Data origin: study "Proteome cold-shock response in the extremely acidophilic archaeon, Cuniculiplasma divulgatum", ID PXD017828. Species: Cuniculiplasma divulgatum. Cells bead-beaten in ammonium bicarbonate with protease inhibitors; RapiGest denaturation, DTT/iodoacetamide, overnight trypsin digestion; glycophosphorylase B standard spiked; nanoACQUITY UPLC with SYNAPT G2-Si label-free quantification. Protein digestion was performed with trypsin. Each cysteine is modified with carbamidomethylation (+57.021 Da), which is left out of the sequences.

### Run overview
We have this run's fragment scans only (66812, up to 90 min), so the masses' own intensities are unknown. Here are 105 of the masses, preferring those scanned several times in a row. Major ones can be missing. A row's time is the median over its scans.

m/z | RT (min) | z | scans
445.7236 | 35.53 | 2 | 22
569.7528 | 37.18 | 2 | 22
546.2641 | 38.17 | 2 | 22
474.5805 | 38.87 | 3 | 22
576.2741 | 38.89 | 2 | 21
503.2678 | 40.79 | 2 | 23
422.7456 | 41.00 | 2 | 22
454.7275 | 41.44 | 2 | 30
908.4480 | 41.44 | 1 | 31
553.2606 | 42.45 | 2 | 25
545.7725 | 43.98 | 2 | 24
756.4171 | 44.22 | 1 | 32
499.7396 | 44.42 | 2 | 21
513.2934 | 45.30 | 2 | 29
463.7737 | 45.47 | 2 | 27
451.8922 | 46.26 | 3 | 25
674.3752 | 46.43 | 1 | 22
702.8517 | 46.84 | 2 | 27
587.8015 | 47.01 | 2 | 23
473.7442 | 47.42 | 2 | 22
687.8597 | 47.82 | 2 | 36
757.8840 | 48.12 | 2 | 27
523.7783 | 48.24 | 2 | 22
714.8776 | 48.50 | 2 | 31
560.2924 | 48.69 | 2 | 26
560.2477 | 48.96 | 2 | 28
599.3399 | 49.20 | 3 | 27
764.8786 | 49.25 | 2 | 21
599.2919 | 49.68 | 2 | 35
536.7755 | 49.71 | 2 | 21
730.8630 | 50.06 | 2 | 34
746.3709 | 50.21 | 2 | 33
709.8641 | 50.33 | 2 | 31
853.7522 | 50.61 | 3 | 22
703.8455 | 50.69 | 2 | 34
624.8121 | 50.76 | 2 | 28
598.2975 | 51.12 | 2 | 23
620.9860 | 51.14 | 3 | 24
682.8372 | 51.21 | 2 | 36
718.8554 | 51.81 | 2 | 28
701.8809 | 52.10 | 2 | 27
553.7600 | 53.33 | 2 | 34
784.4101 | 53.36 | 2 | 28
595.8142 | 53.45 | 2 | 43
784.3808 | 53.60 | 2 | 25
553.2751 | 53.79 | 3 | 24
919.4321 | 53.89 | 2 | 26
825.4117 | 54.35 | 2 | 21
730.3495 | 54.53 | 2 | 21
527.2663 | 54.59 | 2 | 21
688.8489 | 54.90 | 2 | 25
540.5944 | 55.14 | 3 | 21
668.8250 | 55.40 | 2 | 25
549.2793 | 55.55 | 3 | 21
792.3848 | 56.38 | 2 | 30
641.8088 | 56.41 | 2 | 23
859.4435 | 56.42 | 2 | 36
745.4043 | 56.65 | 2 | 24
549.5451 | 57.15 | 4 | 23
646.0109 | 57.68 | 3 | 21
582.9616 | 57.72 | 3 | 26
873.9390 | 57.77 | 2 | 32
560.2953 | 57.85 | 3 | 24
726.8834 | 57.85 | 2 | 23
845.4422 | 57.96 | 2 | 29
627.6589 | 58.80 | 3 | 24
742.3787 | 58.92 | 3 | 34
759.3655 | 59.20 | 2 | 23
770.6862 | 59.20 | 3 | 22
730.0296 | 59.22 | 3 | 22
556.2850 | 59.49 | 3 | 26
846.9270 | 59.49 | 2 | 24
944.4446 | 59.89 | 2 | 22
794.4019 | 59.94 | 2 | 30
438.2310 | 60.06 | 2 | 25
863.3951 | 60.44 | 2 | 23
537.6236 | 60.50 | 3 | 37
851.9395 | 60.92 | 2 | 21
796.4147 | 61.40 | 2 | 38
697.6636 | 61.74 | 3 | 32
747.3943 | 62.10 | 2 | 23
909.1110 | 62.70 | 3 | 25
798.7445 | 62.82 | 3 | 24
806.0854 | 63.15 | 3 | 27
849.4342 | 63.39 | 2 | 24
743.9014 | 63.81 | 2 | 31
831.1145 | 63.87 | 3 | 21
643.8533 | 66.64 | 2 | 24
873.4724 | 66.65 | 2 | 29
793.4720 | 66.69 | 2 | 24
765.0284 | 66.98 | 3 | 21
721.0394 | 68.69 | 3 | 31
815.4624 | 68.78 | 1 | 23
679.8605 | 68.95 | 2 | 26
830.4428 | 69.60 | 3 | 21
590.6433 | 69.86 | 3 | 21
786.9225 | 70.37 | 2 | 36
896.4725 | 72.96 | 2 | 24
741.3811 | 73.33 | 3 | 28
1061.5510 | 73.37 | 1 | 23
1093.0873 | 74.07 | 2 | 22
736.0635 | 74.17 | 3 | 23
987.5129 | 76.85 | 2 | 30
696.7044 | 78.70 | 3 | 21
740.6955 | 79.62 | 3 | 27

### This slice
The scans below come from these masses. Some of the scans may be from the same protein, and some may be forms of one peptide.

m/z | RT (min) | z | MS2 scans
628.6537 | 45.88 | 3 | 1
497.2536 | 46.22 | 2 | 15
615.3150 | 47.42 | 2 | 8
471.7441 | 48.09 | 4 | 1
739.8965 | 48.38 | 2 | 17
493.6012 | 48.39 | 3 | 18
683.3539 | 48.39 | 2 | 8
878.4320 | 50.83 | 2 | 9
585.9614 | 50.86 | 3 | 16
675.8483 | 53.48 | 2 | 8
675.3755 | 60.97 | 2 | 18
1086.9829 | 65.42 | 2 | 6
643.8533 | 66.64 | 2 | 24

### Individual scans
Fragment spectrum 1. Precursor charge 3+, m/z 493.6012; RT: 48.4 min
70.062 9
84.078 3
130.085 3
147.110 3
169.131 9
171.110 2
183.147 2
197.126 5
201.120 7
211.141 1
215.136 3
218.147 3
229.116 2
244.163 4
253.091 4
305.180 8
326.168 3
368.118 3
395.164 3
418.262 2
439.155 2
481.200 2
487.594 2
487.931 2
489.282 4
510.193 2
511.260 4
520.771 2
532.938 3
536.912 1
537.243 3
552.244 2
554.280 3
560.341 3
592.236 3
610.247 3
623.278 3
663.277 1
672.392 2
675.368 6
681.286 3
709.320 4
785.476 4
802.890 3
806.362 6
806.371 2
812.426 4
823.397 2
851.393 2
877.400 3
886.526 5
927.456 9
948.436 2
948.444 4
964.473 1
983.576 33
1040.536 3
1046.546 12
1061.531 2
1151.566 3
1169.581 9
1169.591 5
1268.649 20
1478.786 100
Interpreted peaks: y1-NH3 130.085; y1 147.110; a2 183.147; y2-NH3 201.120; b2 211.141; y2 218.147; y3 305.180; internal-PVE 326.168; internal-DHD 368.118; internal-HDAA 395.164; y4 418.262; internal-DHDA 439.155; internal-LDHD 481.200; parent-H2O^3+ 487.594; parent-NH3^3+ 487.931; y10^2+ 520.771; internal-PVELD 554.280; y6 560.341; y7 675.368; y8 812.426; y9 927.456; y10 1040.536; b10 1061.531; y11-H2O 1151.566; y11 1169.581; y12 1268.649; parent 1478.786
Leading candidate: LPVELDHDAAISAK (99%)
Protein: Chaperonin Hsp20 (CPM_0924, A0A1N5UG09)

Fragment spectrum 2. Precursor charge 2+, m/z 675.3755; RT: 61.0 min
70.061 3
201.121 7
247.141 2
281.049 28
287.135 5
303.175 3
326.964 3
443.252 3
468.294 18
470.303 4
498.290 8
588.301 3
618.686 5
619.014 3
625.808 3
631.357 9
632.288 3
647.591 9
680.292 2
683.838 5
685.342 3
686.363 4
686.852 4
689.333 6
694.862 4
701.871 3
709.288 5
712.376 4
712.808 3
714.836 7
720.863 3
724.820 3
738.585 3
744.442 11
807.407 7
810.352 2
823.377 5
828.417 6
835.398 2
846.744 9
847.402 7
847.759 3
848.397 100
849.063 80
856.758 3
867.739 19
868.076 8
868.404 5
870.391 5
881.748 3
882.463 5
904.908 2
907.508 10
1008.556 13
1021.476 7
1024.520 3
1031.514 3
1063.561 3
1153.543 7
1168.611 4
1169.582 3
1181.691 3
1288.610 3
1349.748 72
Interpreted peaks: a2 201.121; b4 443.252; y4 468.294; b5-H2O 588.301; y5 631.357; y6 744.442; b7 882.463; y7 907.508; y8 1008.556; parent 1349.748
Leading candidate: EVLTYLYPPVR (90%)
Protein: Chaperonin Hsp20 (CPM_0924, A0A1N5UG09)

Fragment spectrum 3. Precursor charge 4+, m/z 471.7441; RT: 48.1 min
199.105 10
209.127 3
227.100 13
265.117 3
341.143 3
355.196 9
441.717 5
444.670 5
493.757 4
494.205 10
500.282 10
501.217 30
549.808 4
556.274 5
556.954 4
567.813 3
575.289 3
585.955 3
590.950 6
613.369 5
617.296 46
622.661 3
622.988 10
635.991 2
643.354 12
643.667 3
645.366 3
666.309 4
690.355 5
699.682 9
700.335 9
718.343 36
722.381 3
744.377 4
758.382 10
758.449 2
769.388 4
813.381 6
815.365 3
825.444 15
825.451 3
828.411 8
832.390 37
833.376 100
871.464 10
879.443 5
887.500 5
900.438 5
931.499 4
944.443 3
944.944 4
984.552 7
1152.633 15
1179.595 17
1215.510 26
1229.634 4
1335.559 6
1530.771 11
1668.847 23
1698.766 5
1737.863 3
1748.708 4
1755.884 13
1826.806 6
Interpreted peaks: b2-NH3 199.105; b8-H2O^2+ 441.717; b5 556.274; y14^3+ 556.954; y5 643.354; y6 758.382; b7 769.388; y7 871.464; b8 900.438; y8 984.552; y10 1229.634; y14 1668.847; b15 1737.863; y15 1755.884
Leading candidate: KSPENVNMLLDQRPDK (99%)
Protein: Chaperonin Hsp20 (CPM_0924, A0A1N5UG09)

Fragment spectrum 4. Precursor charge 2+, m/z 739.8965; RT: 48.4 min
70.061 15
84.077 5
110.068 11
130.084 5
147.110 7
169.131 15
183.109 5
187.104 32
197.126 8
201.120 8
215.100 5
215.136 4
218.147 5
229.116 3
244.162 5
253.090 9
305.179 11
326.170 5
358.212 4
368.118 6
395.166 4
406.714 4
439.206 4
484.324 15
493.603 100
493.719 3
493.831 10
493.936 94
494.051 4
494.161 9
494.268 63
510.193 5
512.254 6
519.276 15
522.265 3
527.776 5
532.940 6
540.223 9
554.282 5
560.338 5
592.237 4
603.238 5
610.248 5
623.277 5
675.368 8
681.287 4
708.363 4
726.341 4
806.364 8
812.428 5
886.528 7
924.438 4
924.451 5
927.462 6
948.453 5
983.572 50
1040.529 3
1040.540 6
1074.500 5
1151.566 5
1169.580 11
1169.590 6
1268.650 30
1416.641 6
The same neutral mass as scan 1, in a different charge state and at about the same time. The peaks in common include that scan's y3, y6, y7, y8, y9, y10, y11 and y12.
Interpreted peaks: y1-NH3 130.084; y1 147.110; y2-NH3 201.120; y2 218.147; y3 305.179; y8^2+ 406.714; y10-NH3^2+ 512.254; b10-H2O^2+ 522.265; y6 560.338; y7 675.368; y8 812.428; y9 927.462; y10 1040.540; y11-H2O 1151.566; y11 1169.580; y12 1268.650
Leading candidate: LPVELDHDAAISAK (99%)
Protein: Chaperonin Hsp20 (CPM_0924, A0A1N5UG09)

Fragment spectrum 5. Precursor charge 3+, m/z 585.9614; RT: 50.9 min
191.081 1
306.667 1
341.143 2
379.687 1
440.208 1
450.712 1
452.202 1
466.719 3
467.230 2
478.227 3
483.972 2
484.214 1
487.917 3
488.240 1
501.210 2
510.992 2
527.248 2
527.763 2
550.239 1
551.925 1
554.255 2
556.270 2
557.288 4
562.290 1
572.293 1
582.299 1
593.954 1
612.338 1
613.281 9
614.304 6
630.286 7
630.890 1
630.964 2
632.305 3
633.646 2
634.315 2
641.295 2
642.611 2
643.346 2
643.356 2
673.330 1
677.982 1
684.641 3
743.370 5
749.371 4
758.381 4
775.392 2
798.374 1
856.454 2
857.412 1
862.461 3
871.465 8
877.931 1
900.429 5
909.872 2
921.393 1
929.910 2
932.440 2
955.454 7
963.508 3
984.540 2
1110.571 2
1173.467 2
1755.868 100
Relative to scan 3, the neutral mass is about 128.08 Da lighter. Recurring here: that scan's y5, y6, y7 and y8. Moved by the same mass: scan 3's b7 to 641.295 (b6 here).
Interpreted peaks: y6^2+ 379.687; b5 527.248; b6 641.295; y5 643.356; y6 758.381; y7 871.465; y8 984.540; parent 1755.868
Leading candidate: SPENVNMLLDQRPDK (90%)
Protein: Chaperonin Hsp20 (CPM_0924, A0A1N5UG09)

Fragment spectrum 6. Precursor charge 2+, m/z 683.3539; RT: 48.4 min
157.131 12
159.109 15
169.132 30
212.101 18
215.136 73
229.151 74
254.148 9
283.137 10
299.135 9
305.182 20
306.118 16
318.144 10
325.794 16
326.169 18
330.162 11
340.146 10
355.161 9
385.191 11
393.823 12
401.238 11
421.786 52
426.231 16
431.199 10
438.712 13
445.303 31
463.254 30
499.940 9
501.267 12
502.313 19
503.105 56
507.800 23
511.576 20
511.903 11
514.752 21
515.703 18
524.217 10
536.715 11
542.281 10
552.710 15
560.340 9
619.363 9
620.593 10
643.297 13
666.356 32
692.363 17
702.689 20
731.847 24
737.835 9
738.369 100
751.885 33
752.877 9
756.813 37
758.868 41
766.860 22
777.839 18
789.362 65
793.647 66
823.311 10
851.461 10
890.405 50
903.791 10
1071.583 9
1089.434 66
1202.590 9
Interpreted peaks: no ion series assigned
Leading candidate: unknown

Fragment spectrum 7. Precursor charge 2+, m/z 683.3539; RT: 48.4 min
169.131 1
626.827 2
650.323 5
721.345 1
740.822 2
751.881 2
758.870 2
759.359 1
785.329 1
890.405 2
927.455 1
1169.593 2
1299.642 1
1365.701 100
Interpreted peaks: a2 169.131; y9 927.455; y11 1169.593; parent 1365.701
Leading candidate: PVELDHDAAISAK (60%)
Protein: Chaperonin Hsp20 (CPM_0924, A0A1N5UG09), if the peptide is right

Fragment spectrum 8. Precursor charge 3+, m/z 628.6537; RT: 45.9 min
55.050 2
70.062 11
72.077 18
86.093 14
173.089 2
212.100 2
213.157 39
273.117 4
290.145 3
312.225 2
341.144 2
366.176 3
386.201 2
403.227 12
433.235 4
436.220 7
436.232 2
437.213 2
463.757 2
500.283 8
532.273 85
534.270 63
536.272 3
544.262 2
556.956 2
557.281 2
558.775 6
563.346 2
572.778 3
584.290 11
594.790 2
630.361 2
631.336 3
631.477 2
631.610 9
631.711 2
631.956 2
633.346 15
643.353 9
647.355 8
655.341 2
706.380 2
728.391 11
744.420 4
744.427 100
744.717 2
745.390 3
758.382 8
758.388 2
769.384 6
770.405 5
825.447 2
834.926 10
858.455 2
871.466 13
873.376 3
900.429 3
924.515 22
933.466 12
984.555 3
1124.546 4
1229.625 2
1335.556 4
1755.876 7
Same neutral mass as scan 3, at another charge, but 2 min earlier. The peaks in common include that scan's b8, y5, y6, y7, y8, y10, y14^3+ and y15.
Interpreted peaks: y7^2+ 436.232; y14^3+ 556.956; y5 643.353; b6 655.341; y6 758.382; b7 769.384; y14^2+ 834.926; y7 871.466; b8 900.429; y8 984.555; y10 1229.625; y15 1755.876
Leading candidate: KSPENVNMLLDQRPDK (90%)
Protein: Chaperonin Hsp20 (CPM_0924, A0A1N5UG09)

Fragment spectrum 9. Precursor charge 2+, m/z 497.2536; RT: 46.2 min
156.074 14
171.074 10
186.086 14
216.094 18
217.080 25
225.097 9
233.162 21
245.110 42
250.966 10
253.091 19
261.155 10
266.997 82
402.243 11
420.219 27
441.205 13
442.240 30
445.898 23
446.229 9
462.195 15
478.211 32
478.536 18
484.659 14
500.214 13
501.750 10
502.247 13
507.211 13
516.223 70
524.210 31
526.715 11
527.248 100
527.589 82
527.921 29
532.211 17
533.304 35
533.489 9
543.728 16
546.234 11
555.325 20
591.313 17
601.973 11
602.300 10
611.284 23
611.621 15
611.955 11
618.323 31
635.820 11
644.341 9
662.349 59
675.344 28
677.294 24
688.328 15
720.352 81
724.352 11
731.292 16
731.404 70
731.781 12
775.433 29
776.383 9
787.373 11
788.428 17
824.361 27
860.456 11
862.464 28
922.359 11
Interpreted peaks: y4 420.219; y5 533.304; y6-H2O 644.341; y6 662.349; y7 775.433; y8 862.464
Leading candidate: MSIEISASR (90%)
Protein: Chaperonin Hsp20 (CPM_0924, A0A1N5UG09)

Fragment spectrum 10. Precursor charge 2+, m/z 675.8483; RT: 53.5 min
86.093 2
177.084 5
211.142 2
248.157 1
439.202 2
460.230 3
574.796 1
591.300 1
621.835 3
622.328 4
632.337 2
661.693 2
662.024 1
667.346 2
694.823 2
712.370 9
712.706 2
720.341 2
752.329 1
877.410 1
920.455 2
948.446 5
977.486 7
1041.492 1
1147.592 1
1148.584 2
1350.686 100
Against scan 1, this peptide measures about 128.10 Da lighter. Shared peaks include that scan's b2. Moved by the same mass: that scan's y3 to 177.084 (y2 here), y11 to 1041.492 (y10 here).
Interpreted peaks: y2 177.084; b2 211.142; b8^2+ 460.230; b12-H2O^2+ 622.328; parent-NH3^2+ 667.346; y10 1041.492; parent 1350.686
Leading candidate: LPVELDHDAAISA (65%)
Protein: Chaperonin Hsp20 (CPM_0924, A0A1N5UG09), if the peptide is right

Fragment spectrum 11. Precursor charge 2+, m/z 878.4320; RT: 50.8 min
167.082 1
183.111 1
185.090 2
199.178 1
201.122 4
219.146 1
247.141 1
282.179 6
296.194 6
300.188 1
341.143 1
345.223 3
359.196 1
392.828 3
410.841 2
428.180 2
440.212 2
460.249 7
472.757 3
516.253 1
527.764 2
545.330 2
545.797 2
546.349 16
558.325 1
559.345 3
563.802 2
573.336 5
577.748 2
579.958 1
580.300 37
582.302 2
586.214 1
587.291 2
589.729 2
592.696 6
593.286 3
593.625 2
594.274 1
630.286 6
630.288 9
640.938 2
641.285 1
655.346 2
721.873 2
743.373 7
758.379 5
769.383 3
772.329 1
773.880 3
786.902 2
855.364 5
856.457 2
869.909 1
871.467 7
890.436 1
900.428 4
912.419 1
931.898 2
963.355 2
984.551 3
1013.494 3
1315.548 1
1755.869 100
The same neutral mass as scan 5, at another charge and at about the same time. The peaks in common include that scan's b6, y6, y7 and y8.
Interpreted peaks: b2-H2O 167.082; b2 185.090; y3 359.196; b4 428.180; b6 641.285; y12^2+ 721.873; y6 758.379; b7 772.329; parent-NH3^2+ 869.909; y7 871.467; y8 984.551; parent 1755.869
Leading candidate: SPENVNMLLDQRPDK (90%)
Protein: Chaperonin Hsp20 (CPM_0924, A0A1N5UG09)

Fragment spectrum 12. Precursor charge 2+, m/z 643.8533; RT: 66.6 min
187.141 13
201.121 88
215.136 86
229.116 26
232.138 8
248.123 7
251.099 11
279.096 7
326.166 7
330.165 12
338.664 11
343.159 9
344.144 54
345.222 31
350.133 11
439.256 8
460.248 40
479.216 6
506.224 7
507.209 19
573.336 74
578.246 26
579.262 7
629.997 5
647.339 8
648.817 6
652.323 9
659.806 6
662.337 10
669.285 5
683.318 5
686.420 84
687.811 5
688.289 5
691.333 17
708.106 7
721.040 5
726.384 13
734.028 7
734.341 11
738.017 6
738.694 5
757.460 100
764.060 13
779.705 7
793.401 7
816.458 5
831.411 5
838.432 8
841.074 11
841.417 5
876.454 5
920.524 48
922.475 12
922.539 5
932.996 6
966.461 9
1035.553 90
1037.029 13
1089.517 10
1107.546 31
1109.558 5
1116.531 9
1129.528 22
Interpreted peaks: no ion series assigned
Leading candidate: unidentified

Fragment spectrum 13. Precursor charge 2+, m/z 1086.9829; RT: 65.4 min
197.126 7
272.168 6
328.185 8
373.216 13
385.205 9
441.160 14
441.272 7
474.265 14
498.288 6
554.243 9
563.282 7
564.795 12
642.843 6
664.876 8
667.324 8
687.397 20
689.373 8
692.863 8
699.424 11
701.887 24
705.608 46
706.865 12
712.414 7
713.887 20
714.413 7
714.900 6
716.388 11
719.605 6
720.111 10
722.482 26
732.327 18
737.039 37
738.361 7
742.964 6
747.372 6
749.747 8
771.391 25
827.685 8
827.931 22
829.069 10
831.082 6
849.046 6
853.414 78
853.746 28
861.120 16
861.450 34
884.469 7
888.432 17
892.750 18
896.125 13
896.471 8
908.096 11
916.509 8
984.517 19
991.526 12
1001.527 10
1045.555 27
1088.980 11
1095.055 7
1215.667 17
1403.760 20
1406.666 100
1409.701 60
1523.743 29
Interpreted peaks: y5 563.282
Leading candidate: MYEDNGEIVIEADMPGFDK (60%)
Protein: Chaperonin Hsp20 (CPM_0924, A0A1N5UG09), if the peptide is right

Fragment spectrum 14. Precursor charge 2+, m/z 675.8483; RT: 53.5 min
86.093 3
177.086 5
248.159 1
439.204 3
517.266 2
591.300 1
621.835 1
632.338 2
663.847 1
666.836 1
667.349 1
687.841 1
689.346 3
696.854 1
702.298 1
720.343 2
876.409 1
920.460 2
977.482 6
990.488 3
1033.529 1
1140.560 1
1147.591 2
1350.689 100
Interpreted peaks: y2 177.086; parent-H2O^2+ 666.836; b9 990.488; y11 1140.560; parent 1350.689
Leading candidate: LPVELDHDAAISA (70%)
Protein: Chaperonin Hsp20 (CPM_0924, A0A1N5UG09), if the peptide is right

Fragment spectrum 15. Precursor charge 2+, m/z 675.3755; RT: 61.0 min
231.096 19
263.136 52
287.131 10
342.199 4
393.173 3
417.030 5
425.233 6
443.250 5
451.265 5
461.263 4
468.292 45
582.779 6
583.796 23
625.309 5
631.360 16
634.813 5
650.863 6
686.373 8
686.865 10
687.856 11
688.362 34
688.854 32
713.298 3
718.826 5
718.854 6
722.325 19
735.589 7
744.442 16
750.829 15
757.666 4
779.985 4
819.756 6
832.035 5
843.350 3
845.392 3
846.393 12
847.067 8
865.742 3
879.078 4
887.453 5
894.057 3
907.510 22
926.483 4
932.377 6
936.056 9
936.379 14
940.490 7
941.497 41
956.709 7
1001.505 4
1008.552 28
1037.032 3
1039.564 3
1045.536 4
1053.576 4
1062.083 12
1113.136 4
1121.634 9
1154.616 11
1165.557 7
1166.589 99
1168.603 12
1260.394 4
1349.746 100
The same precursor as scan 2 and at about the same time. Shared peaks include that scan's b4, y4, y5, y6, y7 and y8.
Interpreted peaks: b3 342.199; b4-H2O 425.233; b4 443.250; y4-NH3 451.265; y4 468.292; y5 631.360; y6 744.442; y7 907.510; y8 1008.552; y9 1121.634; parent 1349.746
Leading candidate: EVLTYLYPPVR (99%)
Protein: Chaperonin Hsp20 (CPM_0924, A0A1N5UG09)

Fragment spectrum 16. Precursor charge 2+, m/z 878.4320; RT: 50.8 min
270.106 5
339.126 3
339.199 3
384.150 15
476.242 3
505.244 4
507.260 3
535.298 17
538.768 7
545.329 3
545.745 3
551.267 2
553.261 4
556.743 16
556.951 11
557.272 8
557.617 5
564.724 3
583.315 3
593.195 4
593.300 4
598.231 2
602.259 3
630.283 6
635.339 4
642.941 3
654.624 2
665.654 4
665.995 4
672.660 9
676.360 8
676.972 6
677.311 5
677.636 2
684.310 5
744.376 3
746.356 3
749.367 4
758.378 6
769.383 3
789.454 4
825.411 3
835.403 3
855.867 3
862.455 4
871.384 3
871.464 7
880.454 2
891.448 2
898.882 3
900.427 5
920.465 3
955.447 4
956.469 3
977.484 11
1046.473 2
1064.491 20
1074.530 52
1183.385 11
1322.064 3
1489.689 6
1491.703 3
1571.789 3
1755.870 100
Interpreted peaks: y6 758.378; y7 871.464; y13 1571.789; parent 1755.870
Leading candidate: SPENVNMLLDQRPDK (60%)
Protein: Chaperonin Hsp20 (CPM_0924, A0A1N5UG09), if the peptide is right

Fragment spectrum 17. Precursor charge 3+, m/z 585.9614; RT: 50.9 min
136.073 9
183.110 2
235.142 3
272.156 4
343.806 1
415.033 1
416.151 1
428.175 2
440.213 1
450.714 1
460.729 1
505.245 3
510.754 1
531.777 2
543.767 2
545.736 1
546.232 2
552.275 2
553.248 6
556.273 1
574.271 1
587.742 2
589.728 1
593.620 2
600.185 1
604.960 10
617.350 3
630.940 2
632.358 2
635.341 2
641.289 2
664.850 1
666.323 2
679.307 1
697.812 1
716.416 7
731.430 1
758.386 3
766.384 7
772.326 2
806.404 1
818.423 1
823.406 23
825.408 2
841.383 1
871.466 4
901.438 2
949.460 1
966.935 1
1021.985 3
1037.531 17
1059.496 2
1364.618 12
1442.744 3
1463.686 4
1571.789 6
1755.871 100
Same precursor as scan 5 and at about the same time. Shared peaks include scan 5's b6, y6 and y7.
Interpreted peaks: b4 428.175; b6 641.289; y11^2+ 664.850; y6 758.386; b7 772.326; y7 871.466; y12 1442.744; y13 1571.789; parent 1755.871
Leading candidate: SPENVNMLLDQRPDK (90%)
Protein: Chaperonin Hsp20 (CPM_0924, A0A1N5UG09)

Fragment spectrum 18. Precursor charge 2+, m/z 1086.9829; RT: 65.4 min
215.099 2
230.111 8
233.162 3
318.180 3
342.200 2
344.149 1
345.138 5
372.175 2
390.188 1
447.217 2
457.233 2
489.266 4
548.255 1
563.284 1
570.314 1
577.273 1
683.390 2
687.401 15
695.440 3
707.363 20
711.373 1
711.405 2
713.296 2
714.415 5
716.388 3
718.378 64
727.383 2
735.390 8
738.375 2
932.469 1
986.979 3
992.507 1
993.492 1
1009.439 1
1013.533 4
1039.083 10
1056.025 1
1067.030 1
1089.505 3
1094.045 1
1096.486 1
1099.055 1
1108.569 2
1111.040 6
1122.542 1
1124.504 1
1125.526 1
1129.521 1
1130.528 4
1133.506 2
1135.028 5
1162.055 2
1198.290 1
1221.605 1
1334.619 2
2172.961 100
Interpreted peaks: y5 563.284; y9 1009.439; y11 1221.605
Leading candidate: MYEDNGEIVIEADMPGFDK (60%)
Protein: Chaperonin Hsp20 (CPM_0924, A0A1N5UG09), if the peptide is right

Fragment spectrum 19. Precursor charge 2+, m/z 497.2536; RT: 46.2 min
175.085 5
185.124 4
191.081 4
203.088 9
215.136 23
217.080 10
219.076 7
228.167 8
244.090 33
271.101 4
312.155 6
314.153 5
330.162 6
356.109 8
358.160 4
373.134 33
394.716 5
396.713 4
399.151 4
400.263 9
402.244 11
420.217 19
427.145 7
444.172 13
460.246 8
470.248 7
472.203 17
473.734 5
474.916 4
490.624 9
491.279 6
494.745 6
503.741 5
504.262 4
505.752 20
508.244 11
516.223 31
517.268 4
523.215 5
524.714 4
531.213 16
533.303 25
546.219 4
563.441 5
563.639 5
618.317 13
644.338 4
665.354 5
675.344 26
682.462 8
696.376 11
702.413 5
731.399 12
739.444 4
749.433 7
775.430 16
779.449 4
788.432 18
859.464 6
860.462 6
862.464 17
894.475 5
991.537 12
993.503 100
The same precursor as scan 9 and at about the same time. Shared peaks include scan 9's y4, y5, y7 and y8.
Interpreted peaks: a2 191.081; b2 219.076; b3-H2O 314.153; y4 420.217; y5 533.303; y6-H2O 644.338; y7 775.430; y8 862.464; parent 993.503
Leading candidate: MSIEISASR (90%)
Protein: Chaperonin Hsp20 (CPM_0924, A0A1N5UG09)
Further peaks fit a co-eluting peptide: MALGTDLGGR (2+, m/z 495.76): y4 402.244; y6 618.317; y7 675.344; y9 859.464

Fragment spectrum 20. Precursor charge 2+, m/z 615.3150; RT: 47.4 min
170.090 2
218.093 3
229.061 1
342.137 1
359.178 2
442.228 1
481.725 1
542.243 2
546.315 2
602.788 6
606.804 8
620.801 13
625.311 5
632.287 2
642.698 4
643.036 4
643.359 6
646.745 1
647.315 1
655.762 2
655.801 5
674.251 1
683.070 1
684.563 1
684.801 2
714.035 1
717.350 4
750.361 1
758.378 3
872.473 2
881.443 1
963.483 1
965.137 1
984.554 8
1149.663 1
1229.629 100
Compared with scan 5, the neutral mass is about 526.25 Da lighter. The peaks in common include scan 5's y5, y6 and y8.
Interpreted peaks: a2 218.093; b2-NH3 229.061; b3 359.178; parent-NH3^2+ 606.804; y5 643.359; y6 758.378; y8 984.554; parent 1229.629
Leading candidate: NMLLDQRPDK (65%)
Protein: Chaperonin Hsp20 (CPM_0924, A0A1N5UG09), if the peptide is right

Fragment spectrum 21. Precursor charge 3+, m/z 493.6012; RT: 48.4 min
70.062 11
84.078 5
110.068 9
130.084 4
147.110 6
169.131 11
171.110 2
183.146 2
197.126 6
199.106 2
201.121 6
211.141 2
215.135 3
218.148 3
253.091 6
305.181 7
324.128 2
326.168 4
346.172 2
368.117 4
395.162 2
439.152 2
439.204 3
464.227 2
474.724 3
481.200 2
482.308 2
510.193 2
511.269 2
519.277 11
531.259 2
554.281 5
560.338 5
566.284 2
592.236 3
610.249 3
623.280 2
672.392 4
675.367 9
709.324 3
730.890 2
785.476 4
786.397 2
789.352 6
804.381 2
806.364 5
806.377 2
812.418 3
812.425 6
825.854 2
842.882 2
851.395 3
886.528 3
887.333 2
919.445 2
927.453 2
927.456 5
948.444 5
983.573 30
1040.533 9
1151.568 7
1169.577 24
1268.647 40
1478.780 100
The same precursor as scan 1 and at about the same time. Shared peaks include that scan's y3, y6, y7, y8, y9, y10, y11 and y12.
Interpreted peaks: y1 147.110; a2 183.146; y2-NH3 201.121; b2 211.141; y2 218.148; y3 305.181; internal-HDA 324.128; internal-PVE 326.168; internal-DHD 368.117; internal-DHDA 439.152; y9^2+ 464.227; internal-LDHD 481.200; b10^2+ 531.259; internal-PVELD 554.281; y6 560.338; y7 675.367; y8 812.425; b8 919.445; y9 927.453; y10 1040.533; y11-H2O 1151.568; y11 1169.577; y12 1268.647; parent 1478.780
Leading candidate: LPVELDHDAAISAK (99%)
Protein: Chaperonin Hsp20 (CPM_0924, A0A1N5UG09)

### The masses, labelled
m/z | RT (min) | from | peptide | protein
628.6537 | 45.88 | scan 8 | KSPENVNMLLDQRPDK | Chaperonin Hsp20 (A0A1N5UG09)
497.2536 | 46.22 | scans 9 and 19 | MSIEISASR | Chaperonin Hsp20 (A0A1N5UG09)
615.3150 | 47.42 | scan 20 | NMLLDQRPDK (uncertain) | Chaperonin Hsp20 (A0A1N5UG09), if the peptide is right
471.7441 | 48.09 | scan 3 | KSPENVNMLLDQRPDK | Chaperonin Hsp20 (A0A1N5UG09)
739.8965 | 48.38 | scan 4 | LPVELDHDAAISAK | Chaperonin Hsp20 (A0A1N5UG09)
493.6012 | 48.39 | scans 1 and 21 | LPVELDHDAAISAK | Chaperonin Hsp20 (A0A1N5UG09)
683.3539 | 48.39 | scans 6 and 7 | PVELDHDAAISAK (uncertain) | Chaperonin Hsp20 (A0A1N5UG09), if the peptide is right
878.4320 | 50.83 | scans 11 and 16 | SPENVNMLLDQRPDK | Chaperonin Hsp20 (A0A1N5UG09)
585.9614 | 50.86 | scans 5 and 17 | SPENVNMLLDQRPDK | Chaperonin Hsp20 (A0A1N5UG09)
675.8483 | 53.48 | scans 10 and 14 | LPVELDHDAAISA (uncertain) | Chaperonin Hsp20 (A0A1N5UG09), if the peptide is right
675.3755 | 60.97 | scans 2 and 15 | EVLTYLYPPVR | Chaperonin Hsp20 (A0A1N5UG09)
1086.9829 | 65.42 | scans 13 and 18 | MYEDNGEIVIEADMPGFDK (uncertain) | Chaperonin Hsp20 (A0A1N5UG09), if the peptide is right
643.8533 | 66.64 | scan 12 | unassigned | -

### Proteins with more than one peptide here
- Scans 1, 2, 3, 4, 5, 8, 9, 11, 15, 17, 19 and 21: 5 peptides of Chaperonin Hsp20 (CPM_0924, A0A1N5UG09). These scans cover residues 25-35, 64-88 and 95-108 of its 129 residues. Scans 7, 10, 13, 14, 16, 18 and 20 may belong here too.